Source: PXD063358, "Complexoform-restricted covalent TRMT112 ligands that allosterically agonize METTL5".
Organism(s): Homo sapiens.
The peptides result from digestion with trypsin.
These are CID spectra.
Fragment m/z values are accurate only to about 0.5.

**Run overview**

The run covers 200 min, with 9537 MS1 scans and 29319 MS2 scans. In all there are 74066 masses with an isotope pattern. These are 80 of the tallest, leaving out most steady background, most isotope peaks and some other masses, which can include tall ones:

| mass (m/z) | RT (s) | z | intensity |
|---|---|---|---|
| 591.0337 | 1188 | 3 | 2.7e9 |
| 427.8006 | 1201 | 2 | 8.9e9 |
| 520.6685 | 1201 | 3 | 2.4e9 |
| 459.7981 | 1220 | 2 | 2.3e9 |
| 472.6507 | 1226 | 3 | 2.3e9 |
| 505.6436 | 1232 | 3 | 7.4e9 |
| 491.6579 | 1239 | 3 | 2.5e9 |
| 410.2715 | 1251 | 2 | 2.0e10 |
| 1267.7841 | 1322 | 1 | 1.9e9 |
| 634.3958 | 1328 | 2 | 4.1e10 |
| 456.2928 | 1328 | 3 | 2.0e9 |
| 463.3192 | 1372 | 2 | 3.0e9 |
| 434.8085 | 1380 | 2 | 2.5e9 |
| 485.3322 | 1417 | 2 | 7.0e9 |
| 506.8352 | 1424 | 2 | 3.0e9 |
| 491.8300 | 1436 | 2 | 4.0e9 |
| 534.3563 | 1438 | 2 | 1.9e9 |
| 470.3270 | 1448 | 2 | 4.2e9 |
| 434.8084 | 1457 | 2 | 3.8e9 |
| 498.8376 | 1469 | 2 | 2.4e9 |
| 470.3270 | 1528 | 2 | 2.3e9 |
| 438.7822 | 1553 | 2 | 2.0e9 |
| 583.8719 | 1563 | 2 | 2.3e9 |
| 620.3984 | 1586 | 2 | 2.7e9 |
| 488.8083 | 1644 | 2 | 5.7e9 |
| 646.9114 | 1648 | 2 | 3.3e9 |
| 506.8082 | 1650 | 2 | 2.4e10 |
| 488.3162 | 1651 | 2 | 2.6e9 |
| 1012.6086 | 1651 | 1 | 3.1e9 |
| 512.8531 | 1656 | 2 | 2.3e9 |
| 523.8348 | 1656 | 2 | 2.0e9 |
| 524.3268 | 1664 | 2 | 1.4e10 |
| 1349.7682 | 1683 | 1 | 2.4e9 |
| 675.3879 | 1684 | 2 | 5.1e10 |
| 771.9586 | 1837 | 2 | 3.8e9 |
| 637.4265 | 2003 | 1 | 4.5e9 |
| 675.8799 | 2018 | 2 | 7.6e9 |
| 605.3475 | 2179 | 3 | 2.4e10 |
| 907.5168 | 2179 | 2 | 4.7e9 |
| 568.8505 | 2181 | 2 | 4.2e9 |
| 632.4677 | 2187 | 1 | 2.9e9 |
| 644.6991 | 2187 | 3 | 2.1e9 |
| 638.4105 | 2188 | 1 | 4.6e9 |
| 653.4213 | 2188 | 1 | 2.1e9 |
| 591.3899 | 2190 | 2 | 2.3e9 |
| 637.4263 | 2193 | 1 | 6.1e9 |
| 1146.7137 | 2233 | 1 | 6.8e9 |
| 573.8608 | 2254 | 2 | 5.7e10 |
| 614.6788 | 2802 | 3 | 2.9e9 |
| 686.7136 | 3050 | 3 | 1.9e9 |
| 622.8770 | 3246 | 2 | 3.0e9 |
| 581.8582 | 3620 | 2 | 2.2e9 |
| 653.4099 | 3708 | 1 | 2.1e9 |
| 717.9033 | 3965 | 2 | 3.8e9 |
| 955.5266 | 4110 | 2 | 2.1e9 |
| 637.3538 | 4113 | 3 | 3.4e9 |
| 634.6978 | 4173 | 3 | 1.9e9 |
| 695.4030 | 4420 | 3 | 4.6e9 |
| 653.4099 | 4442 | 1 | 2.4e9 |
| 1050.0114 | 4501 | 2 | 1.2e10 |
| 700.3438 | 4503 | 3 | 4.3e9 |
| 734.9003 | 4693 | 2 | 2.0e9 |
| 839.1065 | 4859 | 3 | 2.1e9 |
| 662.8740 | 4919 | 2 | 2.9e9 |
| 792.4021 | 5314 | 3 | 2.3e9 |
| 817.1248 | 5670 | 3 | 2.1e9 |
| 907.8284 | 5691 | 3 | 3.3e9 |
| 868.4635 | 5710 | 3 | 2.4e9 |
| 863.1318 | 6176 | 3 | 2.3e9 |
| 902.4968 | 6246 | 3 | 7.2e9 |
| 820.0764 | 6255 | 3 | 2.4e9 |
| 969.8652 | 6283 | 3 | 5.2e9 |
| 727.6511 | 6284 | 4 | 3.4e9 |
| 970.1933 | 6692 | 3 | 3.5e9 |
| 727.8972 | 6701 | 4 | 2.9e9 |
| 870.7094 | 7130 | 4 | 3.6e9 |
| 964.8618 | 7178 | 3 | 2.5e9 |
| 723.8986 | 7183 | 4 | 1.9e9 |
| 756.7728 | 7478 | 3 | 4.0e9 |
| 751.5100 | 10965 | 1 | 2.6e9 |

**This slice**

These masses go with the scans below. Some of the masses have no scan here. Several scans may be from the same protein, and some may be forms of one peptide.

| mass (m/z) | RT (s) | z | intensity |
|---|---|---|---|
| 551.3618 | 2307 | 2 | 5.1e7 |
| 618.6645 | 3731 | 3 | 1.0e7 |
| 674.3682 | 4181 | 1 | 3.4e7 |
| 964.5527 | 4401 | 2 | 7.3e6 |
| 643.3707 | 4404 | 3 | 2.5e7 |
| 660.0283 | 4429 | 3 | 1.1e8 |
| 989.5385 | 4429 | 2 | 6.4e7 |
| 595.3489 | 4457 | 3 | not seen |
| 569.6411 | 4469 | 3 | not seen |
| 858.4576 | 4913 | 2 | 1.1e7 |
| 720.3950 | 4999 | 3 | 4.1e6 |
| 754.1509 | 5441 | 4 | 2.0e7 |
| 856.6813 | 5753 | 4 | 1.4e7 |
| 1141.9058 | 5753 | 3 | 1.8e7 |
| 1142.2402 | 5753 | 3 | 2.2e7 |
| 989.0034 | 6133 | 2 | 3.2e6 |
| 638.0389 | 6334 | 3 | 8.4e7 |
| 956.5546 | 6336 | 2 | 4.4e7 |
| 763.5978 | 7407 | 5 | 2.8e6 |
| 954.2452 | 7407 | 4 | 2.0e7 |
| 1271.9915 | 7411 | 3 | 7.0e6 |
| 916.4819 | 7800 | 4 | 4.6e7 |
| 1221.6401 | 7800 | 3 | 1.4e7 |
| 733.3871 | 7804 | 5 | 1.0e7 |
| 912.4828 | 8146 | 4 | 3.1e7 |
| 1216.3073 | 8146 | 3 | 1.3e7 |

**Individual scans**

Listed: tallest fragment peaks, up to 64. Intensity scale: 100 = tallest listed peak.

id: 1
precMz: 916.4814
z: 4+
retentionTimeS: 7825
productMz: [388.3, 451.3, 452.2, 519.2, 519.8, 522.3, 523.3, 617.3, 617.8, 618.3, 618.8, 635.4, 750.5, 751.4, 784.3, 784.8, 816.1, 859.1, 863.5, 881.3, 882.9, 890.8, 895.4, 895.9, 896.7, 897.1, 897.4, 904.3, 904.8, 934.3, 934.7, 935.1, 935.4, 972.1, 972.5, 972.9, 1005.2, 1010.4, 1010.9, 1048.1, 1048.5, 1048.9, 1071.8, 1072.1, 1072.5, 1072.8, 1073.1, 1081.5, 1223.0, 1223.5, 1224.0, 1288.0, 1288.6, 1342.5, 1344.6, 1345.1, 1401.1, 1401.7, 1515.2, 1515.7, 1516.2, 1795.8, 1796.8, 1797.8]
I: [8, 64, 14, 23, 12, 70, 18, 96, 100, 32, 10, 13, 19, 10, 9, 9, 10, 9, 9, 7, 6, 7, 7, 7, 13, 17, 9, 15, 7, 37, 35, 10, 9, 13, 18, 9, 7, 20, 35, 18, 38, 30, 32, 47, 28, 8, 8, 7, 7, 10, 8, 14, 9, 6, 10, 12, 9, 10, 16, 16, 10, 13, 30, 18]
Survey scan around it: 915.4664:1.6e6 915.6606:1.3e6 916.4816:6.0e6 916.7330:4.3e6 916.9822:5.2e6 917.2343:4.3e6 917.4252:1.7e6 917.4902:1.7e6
Peptide call: (tmtpro)-M(ox)ADHYVPVPGGPNNNNYANVELILDIAK(tmtpro), probability 0.99
Source protein: Acetyl-CoA carboxylase 1 (ACACA, Q13085)
Assignments:
* 617.8 = b8²⁺
* 522.3 = y2
* 451.3 = y1
* 1072.1 = b17-H2O²⁺
* 519.2 = b6²⁺
* 750.5 = y4
* 1515.2 = b25²⁺
* 1288.0 = b21²⁺
* 635.4 = y3
* 751.4 = y4 13C
* 1344.6 = b22²⁺
* 1223.5 = b20²⁺
* 863.5 = y5
* 1401.1 = b23²⁺
* 388.3 = b4²⁺
* 1081.5 = b17²⁺
* 890.8 = y13²⁺

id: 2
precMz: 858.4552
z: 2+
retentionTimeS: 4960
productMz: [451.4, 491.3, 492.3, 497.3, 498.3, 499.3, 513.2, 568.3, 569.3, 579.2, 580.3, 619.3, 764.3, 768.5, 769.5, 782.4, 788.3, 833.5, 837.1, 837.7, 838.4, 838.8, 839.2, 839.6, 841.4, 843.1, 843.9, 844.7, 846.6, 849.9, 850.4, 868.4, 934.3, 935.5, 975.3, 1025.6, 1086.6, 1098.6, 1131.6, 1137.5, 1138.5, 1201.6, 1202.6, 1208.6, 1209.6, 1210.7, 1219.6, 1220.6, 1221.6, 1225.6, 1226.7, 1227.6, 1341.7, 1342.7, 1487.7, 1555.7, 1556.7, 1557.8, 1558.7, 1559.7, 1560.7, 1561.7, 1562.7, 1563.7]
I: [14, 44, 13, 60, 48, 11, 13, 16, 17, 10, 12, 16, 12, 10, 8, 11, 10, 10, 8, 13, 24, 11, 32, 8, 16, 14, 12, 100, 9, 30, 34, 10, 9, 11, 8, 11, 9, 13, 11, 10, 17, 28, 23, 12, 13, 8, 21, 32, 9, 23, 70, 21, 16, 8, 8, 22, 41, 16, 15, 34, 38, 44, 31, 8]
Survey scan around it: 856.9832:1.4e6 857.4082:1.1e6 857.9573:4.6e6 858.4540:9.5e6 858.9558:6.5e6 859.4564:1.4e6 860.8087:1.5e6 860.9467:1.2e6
Peptide call: (tmtpro)-ADQYGNAISLFGR, probability 0.60; else anything else, probability 0.40
Source protein: Acetyl-CoA carboxylase 1 (ACACA, Q13085), if the peptide is right
Assignments:
* 491.3 = b2
* 850.4 = p-NH3²⁺
* 839.2 = b5
* 849.9 = p-H2O²⁺
* 1225.6 = y11
* 619.3 = b3
* 1208.6 = y11-NH3
* 764.3 = b4-H2O
* 935.5 = b6-H2O
* 782.4 = b4
* 1137.5 = b8
* 579.2 = y5
* 934.3 = y9

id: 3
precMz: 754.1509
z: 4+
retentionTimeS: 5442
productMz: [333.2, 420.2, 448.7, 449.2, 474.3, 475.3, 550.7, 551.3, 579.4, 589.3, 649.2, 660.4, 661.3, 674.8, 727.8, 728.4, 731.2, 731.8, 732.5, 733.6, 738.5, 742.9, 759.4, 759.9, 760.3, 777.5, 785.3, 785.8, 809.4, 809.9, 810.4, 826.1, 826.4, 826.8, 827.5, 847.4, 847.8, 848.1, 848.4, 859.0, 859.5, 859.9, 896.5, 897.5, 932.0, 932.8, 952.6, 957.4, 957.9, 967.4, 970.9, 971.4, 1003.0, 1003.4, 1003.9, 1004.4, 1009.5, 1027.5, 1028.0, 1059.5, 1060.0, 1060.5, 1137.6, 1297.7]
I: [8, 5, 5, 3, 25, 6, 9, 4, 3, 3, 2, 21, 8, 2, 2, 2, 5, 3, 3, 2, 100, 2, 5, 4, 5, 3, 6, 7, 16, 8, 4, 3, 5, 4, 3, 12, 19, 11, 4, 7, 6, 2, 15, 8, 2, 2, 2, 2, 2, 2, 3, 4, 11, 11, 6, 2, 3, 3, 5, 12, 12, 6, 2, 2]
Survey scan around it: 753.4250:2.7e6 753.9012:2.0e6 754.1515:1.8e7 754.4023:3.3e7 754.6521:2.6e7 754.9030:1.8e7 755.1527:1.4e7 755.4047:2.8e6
Peptide call: (tmtpro)-VQAERPDTM(ox)LGVVC(cam)GALHVADVSLR, probability 0.99
Source protein: Acetyl-CoA carboxylase 1 (ACACA, Q13085)
Assignments:
* 474.3 = y4
* 660.4 = y6
* 847.8 = b21³⁺
* 809.4 = b12²⁺ or b20³⁺
* 896.5 = y8
* 1059.5 = b17²⁺
* 1003.0 = b16²⁺
* 550.7 = b7²⁺
* 661.3 = y6 13C
* 897.5 = y8 13C
* 859.0 = b13²⁺
* 475.3 = y4 13C
* 759.4 = y7
* 1009.5 = y9
* 589.3 = y5
* 1297.7 = y12
* 1137.6 = y11

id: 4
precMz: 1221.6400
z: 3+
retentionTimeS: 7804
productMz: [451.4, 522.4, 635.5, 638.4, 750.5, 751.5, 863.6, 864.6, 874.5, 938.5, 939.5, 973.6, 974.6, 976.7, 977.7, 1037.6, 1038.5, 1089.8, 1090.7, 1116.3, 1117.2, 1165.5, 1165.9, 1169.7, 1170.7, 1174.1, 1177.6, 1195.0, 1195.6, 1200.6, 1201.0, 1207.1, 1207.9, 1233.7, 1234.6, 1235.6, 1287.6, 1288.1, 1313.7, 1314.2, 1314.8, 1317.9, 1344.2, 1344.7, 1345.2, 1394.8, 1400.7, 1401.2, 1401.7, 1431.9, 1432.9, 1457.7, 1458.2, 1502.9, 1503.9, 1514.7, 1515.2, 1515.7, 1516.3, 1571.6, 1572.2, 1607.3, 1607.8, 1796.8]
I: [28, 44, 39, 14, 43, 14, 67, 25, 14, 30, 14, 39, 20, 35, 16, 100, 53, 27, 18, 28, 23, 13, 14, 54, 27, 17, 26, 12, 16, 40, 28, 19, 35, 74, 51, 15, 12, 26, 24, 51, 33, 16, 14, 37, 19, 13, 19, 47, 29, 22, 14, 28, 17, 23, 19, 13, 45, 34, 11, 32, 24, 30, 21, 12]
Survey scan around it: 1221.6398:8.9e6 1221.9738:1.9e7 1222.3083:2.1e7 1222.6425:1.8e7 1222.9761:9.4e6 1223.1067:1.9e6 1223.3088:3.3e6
The same neutral mass as scan 1, at another charge and at about the same time. Shared peaks include that scan's b22²⁺, b23²⁺, b25²⁺, y1, y2, y3, y4 and y5.
Peptide call: (tmtpro)-M(ox)ADHYVPVPGGPNNNNYANVELILDIAK(tmtpro), probability 0.99
Source protein: Acetyl-CoA carboxylase 1 (ACACA, Q13085)
Assignments:
* 1037.6 = b6
* 1233.7 = b8
* 863.6 = y5
* 1038.5 = b6 13C
* 1234.6 = b8 13C
* 1401.2 = b23²⁺
* 1515.2 = b25²⁺
* 522.4 = y2
* 750.5 = y4
* 635.5 = y3
* 976.7 = y6
* 1571.6 = b26²⁺
* 1607.3 = b27²⁺
* 938.5 = b5
* 1457.7 = b24²⁺
* 451.4 = y1
* 1089.8 = y7
* 864.6 = y5 13C
* 1313.7 = y22²⁺ or b9-NH3
* 1502.9 = y11
* 1431.9 = y10
* 1503.9 = y11 13C
* 1090.7 = y7 13C
* 977.7 = y6 13C
* 1317.9 = y9
* 939.5 = b5 13C
* 751.5 = y4 13C
* 1432.9 = y10 13C
* 1344.2 = b22²⁺
* 638.4 = b3
* 1287.6 = b21²⁺

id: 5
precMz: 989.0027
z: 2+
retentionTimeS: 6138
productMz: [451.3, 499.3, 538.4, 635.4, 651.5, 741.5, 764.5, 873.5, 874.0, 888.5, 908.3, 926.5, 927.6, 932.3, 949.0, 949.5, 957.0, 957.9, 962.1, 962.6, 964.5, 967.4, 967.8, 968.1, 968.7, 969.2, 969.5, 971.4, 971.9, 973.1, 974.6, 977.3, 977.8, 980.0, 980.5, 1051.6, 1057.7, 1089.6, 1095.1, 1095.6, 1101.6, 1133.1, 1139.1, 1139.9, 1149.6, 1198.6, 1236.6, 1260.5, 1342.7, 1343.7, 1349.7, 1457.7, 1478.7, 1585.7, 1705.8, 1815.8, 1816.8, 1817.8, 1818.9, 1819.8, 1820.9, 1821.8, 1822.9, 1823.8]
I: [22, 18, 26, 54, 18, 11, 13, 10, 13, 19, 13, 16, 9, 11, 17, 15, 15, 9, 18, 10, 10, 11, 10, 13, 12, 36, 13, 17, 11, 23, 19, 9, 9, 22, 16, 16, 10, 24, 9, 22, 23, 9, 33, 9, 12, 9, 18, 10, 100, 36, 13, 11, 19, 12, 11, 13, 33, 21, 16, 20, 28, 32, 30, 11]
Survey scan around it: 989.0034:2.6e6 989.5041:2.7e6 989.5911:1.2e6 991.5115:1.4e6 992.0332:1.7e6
Peptide call: (tmtpro)-SQDGSFYFLELNPR, probability 0.99
Source protein: Acetyl-CoA carboxylase 1 (ACACA, Q13085)
Assignments:
* 1342.7 = y11
* 635.4 = b3
* 1343.7 = y11 13C
* 1089.6 = b7
* 980.0 = p-H2O²⁺
* 1478.7 = b10
* 888.5 = y7
* 499.3 = y4
* 1236.6 = b8
* 1051.6 = y8
* 926.5 = b6
* 1349.7 = b9
* 1585.7 = y13
* 1705.8 = b12
* 1457.7 = y12
* 741.5 = y6
* 1198.6 = y9
* 927.6 = b6 13C

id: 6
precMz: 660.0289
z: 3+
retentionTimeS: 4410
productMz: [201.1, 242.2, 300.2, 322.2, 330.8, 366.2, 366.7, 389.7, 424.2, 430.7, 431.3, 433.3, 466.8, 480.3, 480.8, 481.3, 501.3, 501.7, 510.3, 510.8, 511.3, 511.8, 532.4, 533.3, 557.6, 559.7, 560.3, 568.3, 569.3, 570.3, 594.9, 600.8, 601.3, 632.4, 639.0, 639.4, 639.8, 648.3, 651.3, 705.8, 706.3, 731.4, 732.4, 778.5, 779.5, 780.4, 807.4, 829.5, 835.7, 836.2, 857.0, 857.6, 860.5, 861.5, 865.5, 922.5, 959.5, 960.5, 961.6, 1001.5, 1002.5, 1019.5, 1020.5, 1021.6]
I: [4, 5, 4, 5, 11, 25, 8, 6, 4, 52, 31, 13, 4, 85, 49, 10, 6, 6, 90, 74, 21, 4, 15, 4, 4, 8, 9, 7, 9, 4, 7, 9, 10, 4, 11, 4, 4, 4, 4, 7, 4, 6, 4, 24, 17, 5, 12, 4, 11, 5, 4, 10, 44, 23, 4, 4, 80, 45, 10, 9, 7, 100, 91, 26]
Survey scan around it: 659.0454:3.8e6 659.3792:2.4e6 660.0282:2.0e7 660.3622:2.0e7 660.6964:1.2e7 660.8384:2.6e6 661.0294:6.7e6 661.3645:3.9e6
Peptide call: (tmtpro)-QVQAEVPGSPIFVM(ox)R, probability 0.99
Source protein: Acetyl-CoA carboxylase 1 (ACACA, Q13085)
Assignments:
* 1019.5 = y9
* 510.3 = y9²⁺
* 480.3 = b6²⁺
* 959.5 = b6
* 430.7 = b5²⁺
* 960.5 = b6 13C
* 860.5 = b5
* 366.2 = b4²⁺
* 778.5 = y6
* 861.5 = b5 13C
* 532.4 = b2
* 433.3 = b1 or y7²⁺
* 330.8 = b3²⁺
* 601.3 = b9²⁺
* 560.3 = y10²⁺
* 1001.5 = y9-H2O
* 705.8 = b11²⁺
* 568.3 = y4
* 731.4 = b4
* 501.3 = y9-H2O²⁺
* 389.7 = y6²⁺
* 322.2 = y2
* 922.5 = y8
* 865.5 = y7
* 632.4 = a3
* 732.4 = b4 13C
* 533.3 = b2 13C

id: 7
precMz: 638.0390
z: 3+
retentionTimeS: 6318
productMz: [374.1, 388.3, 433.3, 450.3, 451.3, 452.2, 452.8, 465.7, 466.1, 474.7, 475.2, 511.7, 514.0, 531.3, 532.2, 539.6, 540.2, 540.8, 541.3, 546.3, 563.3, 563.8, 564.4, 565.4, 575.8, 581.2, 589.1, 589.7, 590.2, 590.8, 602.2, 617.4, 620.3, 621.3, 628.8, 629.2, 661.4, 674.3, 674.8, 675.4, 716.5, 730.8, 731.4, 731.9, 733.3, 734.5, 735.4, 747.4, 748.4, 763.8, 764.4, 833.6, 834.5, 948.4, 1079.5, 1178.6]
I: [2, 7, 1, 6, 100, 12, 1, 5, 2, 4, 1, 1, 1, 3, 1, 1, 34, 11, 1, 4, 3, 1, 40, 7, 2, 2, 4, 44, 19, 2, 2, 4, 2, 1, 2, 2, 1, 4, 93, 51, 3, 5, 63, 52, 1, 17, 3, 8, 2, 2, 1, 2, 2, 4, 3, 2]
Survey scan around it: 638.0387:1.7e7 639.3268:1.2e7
Peptide call: (tmtpro)-EEAISNMVVALK(tmtpro), probability 0.99
Source protein: Acetyl-CoA carboxylase 1 (ACACA, Q13085) (or a close relative)
Assignments:
* 451.3 = y1
* 674.8 = b10²⁺
* 731.4 = b11²⁺
* 675.4 = y10²⁺
* 589.7 = b8²⁺
* 564.4 = y2
* 734.5 = y4
* 452.2 = y1 13C
* 540.8 = b7²⁺
* 747.4 = b4
* 565.4 = y2 13C
* 465.7 = b6-H2O²⁺
* 948.4 = b6
* 546.3 = y2-H2O
* 617.4 = y3-H2O
* 474.7 = b6²⁺
* 735.4 = y4 13C
* 1079.5 = b7
* 716.5 = y4-H2O
* 563.3 = b2
* 748.4 = b4 13C

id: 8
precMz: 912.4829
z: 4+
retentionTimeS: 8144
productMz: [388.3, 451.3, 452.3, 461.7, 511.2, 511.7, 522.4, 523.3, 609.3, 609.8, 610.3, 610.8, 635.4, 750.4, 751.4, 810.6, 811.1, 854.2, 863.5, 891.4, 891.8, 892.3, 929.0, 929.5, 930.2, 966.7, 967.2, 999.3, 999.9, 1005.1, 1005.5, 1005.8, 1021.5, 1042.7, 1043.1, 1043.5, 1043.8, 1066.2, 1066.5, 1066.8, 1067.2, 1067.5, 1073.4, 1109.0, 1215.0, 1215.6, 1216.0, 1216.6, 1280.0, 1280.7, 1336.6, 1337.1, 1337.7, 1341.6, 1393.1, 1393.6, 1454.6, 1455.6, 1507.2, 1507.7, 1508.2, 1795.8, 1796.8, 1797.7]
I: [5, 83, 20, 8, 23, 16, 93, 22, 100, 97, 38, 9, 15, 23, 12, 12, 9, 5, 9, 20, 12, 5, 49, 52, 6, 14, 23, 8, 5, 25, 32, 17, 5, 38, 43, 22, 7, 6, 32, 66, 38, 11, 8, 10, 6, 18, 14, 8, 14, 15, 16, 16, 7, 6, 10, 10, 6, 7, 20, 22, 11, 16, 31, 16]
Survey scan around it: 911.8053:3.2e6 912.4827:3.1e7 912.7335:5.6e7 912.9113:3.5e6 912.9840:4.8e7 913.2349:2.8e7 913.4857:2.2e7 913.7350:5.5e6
Relative to scan 1, this peptide measures about 15.99 Da lighter. Recurring here: that scan's y1, y2, y3, y4 and y5. Shifted by that mass, divided by the ion's charge: that scan's b6²⁺ to 511.2, b8²⁺ to 609.3, b17²⁺ to 1073.4, b21²⁺ to 1280.0, b22²⁺ to 1336.6.
Peptide call: (tmtpro)-MADHYVPVPGGPNNNNYANVELILDIAK(tmtpro), probability 0.90
Source protein: Acetyl-CoA carboxylase 1 (ACACA, Q13085)
Assignments:
* 609.3 = b8²⁺
* 522.4 = y2
* 451.3 = y1
* 750.4 = y4
* 511.2 = b6²⁺
* 523.3 = y2 13C
* 1507.7 = b12-H2O
* 1507.2 = b25²⁺
* 452.3 = y1 13C
* 1336.6 = b22²⁺
* 635.4 = y3
* 1216.0 = y20²⁺
* 1280.0 = b21²⁺
* 751.4 = y4 13C
* 1109.0 = b18²⁺
* 1393.1 = b23²⁺
* 863.5 = y5
* 461.7 = b5²⁺
* 1073.4 = b17²⁺
* 1215.0 = b20²⁺
* 1021.5 = b6

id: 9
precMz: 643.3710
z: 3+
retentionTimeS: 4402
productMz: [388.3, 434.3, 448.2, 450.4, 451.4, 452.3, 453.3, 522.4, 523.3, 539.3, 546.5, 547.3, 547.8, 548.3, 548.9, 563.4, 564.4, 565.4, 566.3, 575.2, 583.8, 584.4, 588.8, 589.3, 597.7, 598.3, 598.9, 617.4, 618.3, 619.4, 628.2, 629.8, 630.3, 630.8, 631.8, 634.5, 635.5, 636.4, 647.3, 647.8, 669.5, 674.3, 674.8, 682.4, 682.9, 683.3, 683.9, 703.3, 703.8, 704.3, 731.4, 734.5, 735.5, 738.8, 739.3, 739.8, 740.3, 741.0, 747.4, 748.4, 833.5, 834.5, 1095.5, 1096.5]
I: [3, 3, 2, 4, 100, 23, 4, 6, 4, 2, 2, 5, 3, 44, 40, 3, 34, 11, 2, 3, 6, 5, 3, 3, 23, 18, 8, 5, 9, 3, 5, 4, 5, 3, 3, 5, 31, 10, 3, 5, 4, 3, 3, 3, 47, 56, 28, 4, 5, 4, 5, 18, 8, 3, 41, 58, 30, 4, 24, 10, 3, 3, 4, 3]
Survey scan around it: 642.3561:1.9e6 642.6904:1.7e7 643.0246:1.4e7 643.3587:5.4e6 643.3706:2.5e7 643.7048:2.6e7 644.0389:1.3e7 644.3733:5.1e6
Compared with scan 7, this peptide measures about 16.00 Da heavier. The peaks in common include scan 7's b2, b4, y1, y2 and y4. Shifted by that mass, divided by the ion's charge: scan 7's b7 to 1095.5, b8²⁺ to 597.7, b10²⁺ to 682.9, b11²⁺ to 739.8.
Peptide call: (tmtpro)-EEAISNM(ox)VVALK(tmtpro), probability 0.99
Source protein: Acetyl-CoA carboxylase 1 (ACACA, Q13085) (or a close relative)
Assignments:
* 451.4 = y1
* 739.8 = b11²⁺
* 682.9 = b10²⁺
* 564.4 = y2
* 635.5 = y3
* 747.4 = b4
* 452.3 = y1 13C
* 597.7 = b8²⁺
* 734.5 = y4
* 565.4 = y2 13C
* 748.4 = b4 13C
* 636.4 = y3 13C
* 735.5 = y4 13C
* 634.5 = b3
* 1095.5 = b7
* 834.5 = b5
* 563.4 = b2
* 547.8 = y7²⁺
* 1096.5 = b7 13C
* 546.5 = y2-H2O

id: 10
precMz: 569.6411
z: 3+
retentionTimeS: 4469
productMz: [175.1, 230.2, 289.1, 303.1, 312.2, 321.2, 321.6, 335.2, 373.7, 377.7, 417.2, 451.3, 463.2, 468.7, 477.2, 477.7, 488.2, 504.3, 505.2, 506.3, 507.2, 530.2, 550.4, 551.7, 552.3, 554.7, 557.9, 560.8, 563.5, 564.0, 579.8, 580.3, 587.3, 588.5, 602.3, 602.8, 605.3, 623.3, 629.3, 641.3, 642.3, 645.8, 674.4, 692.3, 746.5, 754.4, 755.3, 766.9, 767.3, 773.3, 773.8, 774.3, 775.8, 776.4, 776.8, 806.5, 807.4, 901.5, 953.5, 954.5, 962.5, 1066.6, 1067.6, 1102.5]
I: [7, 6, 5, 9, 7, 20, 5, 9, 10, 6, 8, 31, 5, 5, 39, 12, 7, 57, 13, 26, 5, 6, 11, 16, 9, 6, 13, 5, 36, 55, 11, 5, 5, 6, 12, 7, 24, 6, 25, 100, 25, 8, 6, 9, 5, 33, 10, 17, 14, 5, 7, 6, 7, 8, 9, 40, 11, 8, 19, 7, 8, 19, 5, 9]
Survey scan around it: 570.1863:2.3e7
Peptide call: (tmtpro)-NSVSNFLHSLER, probability 0.99
Source protein: Acetyl-CoA carboxylase 1 (ACACA, Q13085)
Assignments:
* 641.3 = y5
* 504.3 = y4
* 564.0 = p-H2O³⁺
* 806.5 = b5
* 477.2 = b6²⁺
* 754.4 = y6
* 451.3 = y7²⁺
* 506.3 = b2
* 642.3 = y5 13C
* 605.3 = b3
* 321.2 = y5²⁺
* 1066.6 = b7
* 953.5 = b6
* 766.9 = b11²⁺
* 551.7 = y9²⁺
* 505.2 = y4 13C
* 602.3 = b8²⁺
* 807.4 = b5 13C
* 755.3 = y6 13C
* 1102.5 = y9
* 303.1 = b3²⁺
* 692.3 = b4
* 417.2 = y3
* 901.5 = y7
* 645.8 = b9²⁺
* 488.2 = b2-H2O
* 954.5 = b6 13C
* 175.1 = y1
* 623.3 = y5-H2O
* 377.7 = y6²⁺
* 674.4 = b4-H2O
* 1067.6 = b7 13C
* 507.2 = b2 13C
* 587.3 = b3-H2O

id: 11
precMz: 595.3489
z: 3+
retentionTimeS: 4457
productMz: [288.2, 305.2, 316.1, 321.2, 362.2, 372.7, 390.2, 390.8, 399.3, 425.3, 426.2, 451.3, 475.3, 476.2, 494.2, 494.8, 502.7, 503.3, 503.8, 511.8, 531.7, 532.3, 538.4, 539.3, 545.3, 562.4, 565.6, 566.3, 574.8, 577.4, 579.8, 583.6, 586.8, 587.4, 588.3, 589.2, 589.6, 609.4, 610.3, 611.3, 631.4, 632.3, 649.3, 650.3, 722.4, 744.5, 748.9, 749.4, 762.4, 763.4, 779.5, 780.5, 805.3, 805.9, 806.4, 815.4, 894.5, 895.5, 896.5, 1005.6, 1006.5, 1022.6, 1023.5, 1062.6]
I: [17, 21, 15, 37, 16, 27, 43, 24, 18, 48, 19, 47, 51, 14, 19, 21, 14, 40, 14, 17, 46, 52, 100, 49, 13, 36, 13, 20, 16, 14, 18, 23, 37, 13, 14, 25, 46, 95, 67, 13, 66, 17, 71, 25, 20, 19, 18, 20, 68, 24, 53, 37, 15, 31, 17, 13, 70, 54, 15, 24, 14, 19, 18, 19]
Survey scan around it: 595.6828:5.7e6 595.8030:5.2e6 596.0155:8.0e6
Peptide call: (tmtpro)-GISSLQDGLALHIR, probability 0.99
Source protein: Acetyl-CoA carboxylase 1 (ACACA, Q13085)
Assignments:
* 538.4 = y4
* 609.4 = y5
* 649.3 = b4
* 894.5 = y8
* 762.4 = b5
* 631.4 = b4-H2O
* 779.5 = y7
* 532.3 = b8²⁺
* 475.3 = b2
* 425.3 = y3
* 589.6 = p-H2O³⁺
* 390.2 = y7²⁺
* 503.3 = b7²⁺
* 562.4 = b3
* 805.9 = b13²⁺
* 650.3 = b4 13C
* 763.4 = b5 13C
* 1005.6 = b7
* 305.2 = y5²⁺
* 722.4 = y6
* 426.2 = y3 13C
* 494.2 = b7-H2O²⁺
* 744.5 = b5-H2O
* 1022.6 = y9
* 1062.6 = b8
* 748.9 = b12²⁺
* 288.2 = y2
* 632.3 = b4-H2O 13C
* 511.8 = y9²⁺
* 362.2 = b1
* 476.2 = b2 13C
* 1006.5 = b7 13C
* 588.3 = b9²⁺

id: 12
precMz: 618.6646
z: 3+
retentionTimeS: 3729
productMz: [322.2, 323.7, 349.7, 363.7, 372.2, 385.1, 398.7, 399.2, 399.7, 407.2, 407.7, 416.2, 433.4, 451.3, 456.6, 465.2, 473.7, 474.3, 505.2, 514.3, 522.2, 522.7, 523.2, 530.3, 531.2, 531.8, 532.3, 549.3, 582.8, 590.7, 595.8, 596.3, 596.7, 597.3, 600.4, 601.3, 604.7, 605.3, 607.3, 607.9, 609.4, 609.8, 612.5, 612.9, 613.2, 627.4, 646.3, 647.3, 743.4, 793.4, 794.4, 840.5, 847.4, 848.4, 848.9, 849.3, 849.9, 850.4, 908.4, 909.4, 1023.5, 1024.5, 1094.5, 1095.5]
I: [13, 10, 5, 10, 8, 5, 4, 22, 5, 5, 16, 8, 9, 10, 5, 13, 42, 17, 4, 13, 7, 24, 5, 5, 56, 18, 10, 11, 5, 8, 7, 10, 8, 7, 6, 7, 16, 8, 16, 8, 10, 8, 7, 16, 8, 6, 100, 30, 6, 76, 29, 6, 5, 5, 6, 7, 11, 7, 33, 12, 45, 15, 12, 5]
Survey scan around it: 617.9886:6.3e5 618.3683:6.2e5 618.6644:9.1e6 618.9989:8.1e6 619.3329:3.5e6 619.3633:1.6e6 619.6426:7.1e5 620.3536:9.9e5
Peptide call: (tmtpro)-KVNNADDFPNLFR, probability 0.65; else K(tmtpro)VNNADDFPNLFR, probability 0.35
The doubt is over which residue is modified.
Source protein: Acetyl-CoA carboxylase 1 (ACACA, Q13085)
Assignments under the best match:
* 646.3 = y5
* 793.4 = y6
* 531.2 = b7²⁺
* 1023.5 = y8
* 473.7 = b6²⁺
* 908.4 = y7
* 647.3 = y5 13C
* 794.4 = y6 13C
* 522.7 = b7-NH3²⁺ or b7-H2O²⁺
* 612.9 = p-H2O³⁺
* 604.7 = y10²⁺ or b8²⁺
* 1024.5 = y8 13C
* 465.2 = b6-NH3²⁺ or b6-H2O²⁺
* 322.2 = y2
* 514.3 = b2-H2O
* 909.4 = y7 13C
* 1094.5 = y9
* 549.3 = y4
* 323.7 = b3²⁺ or y5²⁺
* 433.4 = b1
* 416.2 = b5²⁺
* 840.5 = b12²⁺
* 743.4 = b4-NH3
* 1095.5 = y9 13C

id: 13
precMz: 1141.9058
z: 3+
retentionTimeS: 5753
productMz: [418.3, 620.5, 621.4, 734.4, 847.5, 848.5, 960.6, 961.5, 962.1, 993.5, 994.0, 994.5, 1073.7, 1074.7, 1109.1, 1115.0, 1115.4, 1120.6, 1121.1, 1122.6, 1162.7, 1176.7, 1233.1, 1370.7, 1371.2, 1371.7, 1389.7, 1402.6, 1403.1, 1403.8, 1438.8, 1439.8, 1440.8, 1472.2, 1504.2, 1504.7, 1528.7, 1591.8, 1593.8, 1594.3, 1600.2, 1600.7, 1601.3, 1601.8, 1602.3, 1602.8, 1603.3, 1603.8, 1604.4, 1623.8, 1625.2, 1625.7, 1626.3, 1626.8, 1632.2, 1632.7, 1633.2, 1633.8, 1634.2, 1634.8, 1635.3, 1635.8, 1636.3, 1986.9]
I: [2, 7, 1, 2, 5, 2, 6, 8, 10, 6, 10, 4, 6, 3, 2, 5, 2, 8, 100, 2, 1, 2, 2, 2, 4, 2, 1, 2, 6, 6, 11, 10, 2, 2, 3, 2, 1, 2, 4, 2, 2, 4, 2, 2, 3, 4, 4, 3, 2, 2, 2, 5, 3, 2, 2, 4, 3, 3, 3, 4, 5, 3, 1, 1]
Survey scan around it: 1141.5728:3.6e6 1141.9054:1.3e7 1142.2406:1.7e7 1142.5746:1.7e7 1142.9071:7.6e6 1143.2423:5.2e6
Peptide call: (tmtpro)-LSDGGLLLSYDGSSYTTYM(ox)K(tmtpro)EEVDR, probability 0.90
Source protein: Acetyl-CoA carboxylase 1 (ACACA, Q13085)
Assignments:
* 1438.8 = b11
* 1439.8 = b11 13C
* 620.5 = b3
* 1073.7 = b8
* 993.5 = y14²⁺
* 960.6 = b7
* 847.5 = b6
* 1074.7 = b8 13C
* 848.5 = b6 13C
* 1371.7 = y8-H2O
* 734.4 = b5
* 418.3 = b1
* 621.4 = b3 13C

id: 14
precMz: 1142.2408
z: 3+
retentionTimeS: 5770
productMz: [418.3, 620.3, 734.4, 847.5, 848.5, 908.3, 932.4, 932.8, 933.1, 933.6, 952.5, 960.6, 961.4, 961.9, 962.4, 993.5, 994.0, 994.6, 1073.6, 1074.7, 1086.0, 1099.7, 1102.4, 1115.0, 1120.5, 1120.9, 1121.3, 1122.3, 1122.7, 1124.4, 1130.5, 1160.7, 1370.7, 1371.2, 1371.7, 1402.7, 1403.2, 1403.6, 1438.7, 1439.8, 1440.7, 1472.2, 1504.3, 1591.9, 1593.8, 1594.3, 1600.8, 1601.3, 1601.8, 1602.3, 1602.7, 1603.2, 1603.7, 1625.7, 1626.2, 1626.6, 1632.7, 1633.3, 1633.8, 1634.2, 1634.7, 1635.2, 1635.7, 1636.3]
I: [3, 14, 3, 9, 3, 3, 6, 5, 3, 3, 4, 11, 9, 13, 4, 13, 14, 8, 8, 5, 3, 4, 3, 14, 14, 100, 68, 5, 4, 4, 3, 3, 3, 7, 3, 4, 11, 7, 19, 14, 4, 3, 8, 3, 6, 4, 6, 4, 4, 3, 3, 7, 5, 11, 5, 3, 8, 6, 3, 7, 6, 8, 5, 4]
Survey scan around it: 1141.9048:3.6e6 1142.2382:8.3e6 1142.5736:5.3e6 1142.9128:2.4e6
Peptide call: (tmtpro)-LSDGGLLLSYDGSSYTTYM(ox)K(tmtpro)EEVDR picked at isotope +1, probability 0.90
Source protein: Acetyl-CoA carboxylase 1 (ACACA, Q13085)
Assignments:
* 1438.7 = b11
* 1439.8 = b11 13C
* 620.3 = b3
* 993.5 = y14²⁺
* 1403.2 = y22²⁺
* 1625.7 = b24²⁺
* 960.6 = b7
* 847.5 = b6
* 1073.6 = b8
* 1074.7 = b8 13C
* 1099.7 = b18²⁺
* 418.3 = b1
* 1591.9 = y10
* 1160.7 = b9
* 734.4 = b5
* 848.5 = b6 13C

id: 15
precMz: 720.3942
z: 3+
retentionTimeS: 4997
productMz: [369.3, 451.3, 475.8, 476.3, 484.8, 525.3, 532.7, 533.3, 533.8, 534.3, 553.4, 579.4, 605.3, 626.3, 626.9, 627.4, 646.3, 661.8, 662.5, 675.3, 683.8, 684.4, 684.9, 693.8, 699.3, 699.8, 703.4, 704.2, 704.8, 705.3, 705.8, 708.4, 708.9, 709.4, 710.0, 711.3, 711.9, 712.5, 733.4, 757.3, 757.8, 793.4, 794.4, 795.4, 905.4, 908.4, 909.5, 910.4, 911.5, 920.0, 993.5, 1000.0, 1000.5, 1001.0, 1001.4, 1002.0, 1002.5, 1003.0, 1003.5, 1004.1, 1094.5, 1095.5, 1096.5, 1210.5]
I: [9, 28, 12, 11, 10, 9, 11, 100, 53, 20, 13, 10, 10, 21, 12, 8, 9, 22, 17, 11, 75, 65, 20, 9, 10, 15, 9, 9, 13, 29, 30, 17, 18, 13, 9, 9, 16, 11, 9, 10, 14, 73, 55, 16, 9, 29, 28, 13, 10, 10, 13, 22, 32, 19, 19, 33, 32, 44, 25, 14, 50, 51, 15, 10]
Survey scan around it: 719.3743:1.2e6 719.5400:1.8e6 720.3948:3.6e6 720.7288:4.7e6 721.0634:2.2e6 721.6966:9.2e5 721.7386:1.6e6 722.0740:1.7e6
Peptide call: (tmtpro)-K(tmtpro)VNN(deam)ADDFPNLFR, probability 0.90; else (tmtpro)-K(tmtpro)VN(deam)NADDFPNLFR, probability 0.05
The doubt is over which residue is modified.
Source protein: Acetyl-CoA carboxylase 1 (ACACA, Q13085)
Assignments under the best match:
* 533.3 = b4²⁺
* 683.8 = b7²⁺
* 793.4 = y6
* 1094.5 = y9
* 908.4 = y7
* 626.3 = b6²⁺
* 662.5 = y11²⁺
* 711.9 = y12²⁺
* 757.8 = b8²⁺
* 605.3 = y10²⁺
* 369.3 = b1²⁺
* 646.3 = y5

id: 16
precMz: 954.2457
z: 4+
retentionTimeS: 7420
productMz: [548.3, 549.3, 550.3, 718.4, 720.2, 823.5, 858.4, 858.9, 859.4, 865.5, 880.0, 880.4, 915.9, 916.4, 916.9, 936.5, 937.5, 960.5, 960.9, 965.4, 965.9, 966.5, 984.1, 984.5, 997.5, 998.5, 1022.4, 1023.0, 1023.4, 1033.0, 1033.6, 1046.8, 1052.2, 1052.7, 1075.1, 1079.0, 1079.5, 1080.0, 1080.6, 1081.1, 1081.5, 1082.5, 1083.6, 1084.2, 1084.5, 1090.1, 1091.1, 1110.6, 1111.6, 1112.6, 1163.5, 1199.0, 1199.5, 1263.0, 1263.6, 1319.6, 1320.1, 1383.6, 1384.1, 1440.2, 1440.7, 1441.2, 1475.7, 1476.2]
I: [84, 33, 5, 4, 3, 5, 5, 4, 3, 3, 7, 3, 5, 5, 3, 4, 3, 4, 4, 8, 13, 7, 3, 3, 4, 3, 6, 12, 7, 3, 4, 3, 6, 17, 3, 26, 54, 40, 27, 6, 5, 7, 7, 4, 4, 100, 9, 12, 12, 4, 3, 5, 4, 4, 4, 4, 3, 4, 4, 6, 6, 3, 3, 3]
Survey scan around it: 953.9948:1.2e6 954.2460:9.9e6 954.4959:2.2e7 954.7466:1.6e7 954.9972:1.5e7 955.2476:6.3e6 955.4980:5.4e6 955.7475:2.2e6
Peptide call: (tmtpro)-LQVEHPC(cam)TEM(ox)VADVNLPAAQLQIAM(ox)GIPLYR, probability 0.98
Source protein: Acetyl-CoA carboxylase 1 (ACACA, Q13085)
Assignments:
* 1090.1 = y29³⁺
* 548.3 = y4
* 1079.5 = b16²⁺
* 549.3 = y4 13C
* 965.9 = b14²⁺
* 1023.0 = b15²⁺
* 718.4 = y6
* 936.5 = y8
* 865.5 = y7

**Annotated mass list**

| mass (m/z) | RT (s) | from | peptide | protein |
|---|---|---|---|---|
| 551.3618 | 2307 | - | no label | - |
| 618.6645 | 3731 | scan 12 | (tmtpro)-KVNNADDFPNLFR (site uncertain) | ACACA |
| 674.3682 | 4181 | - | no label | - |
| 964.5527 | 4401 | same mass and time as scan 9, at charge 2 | (tmtpro)-EEAISNM(ox)VVALK(tmtpro) | ACACA (or a close relative) |
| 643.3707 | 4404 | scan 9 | (tmtpro)-EEAISNM(ox)VVALK(tmtpro) | ACACA (or a close relative) |
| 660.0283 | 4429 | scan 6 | (tmtpro)-QVQAEVPGSPIFVM(ox)R | ACACA |
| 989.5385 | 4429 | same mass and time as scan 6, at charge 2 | (tmtpro)-QVQAEVPGSPIFVM(ox)R | ACACA |
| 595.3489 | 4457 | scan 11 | (tmtpro)-GISSLQDGLALHIR | ACACA |
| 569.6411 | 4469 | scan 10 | (tmtpro)-NSVSNFLHSLER | ACACA |
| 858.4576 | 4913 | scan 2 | (tmtpro)-ADQYGNAISLFGR (uncertain) | ACACA, if the peptide is right |
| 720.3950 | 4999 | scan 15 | (tmtpro)-K(tmtpro)VNN(deam)ADDFPNLFR (site uncertain) | ACACA |
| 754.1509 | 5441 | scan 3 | (tmtpro)-VQAERPDTM(ox)LGVVC(cam)GALHVADVSLR | ACACA |
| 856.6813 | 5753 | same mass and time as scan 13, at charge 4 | (tmtpro)-LSDGGLLLSYDGSSYTTYM(ox)K(tmtpro)EEVDR | ACACA |
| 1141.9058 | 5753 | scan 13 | (tmtpro)-LSDGGLLLSYDGSSYTTYM(ox)K(tmtpro)EEVDR | ACACA |
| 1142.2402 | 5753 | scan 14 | (tmtpro)-LSDGGLLLSYDGSSYTTYM(ox)K(tmtpro)EEVDR picked at isotope +1 | ACACA |
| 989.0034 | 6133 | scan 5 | (tmtpro)-SQDGSFYFLELNPR | ACACA |
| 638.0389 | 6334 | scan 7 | (tmtpro)-EEAISNMVVALK(tmtpro) | ACACA (or a close relative) |
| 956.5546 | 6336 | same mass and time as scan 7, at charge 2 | (tmtpro)-EEAISNMVVALK(tmtpro) | ACACA (or a close relative) |
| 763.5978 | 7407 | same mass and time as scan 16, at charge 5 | (tmtpro)-LQVEHPC(cam)TEM(ox)VADVNLPAAQLQIAM(ox)GIPLYR | ACACA |
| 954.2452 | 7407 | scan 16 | (tmtpro)-LQVEHPC(cam)TEM(ox)VADVNLPAAQLQIAM(ox)GIPLYR | ACACA |
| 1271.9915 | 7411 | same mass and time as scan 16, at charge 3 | (tmtpro)-LQVEHPC(cam)TEM(ox)VADVNLPAAQLQIAM(ox)GIPLYR | ACACA |
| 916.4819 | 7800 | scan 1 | (tmtpro)-M(ox)ADHYVPVPGGPNNNNYANVELILDIAK(tmtpro) | ACACA |
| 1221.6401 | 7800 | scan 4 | (tmtpro)-M(ox)ADHYVPVPGGPNNNNYANVELILDIAK(tmtpro) | ACACA |
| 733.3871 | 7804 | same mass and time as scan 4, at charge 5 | (tmtpro)-M(ox)ADHYVPVPGGPNNNNYANVELILDIAK(tmtpro) | ACACA |
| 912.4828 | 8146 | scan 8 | (tmtpro)-MADHYVPVPGGPNNNNYANVELILDIAK(tmtpro) | ACACA |
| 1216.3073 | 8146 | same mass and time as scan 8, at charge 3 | (tmtpro)-MADHYVPVPGGPNNNNYANVELILDIAK(tmtpro) | ACACA |

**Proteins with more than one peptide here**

- Scans 1, 3, 4, 5, 6, 7, 8, 9, 10, 11, 12, 13, 14, 15 and 16: 10 peptides of Acetyl-CoA carboxylase 1 (ACACA, Q13085). These scans cover residues 63-76, 171-198, 323-350, 428-472, 568-579, 621-657 and 709-733 of its 2346 residues. 1 of the peptides could also come from a close relative. Scan 2 may belong here too.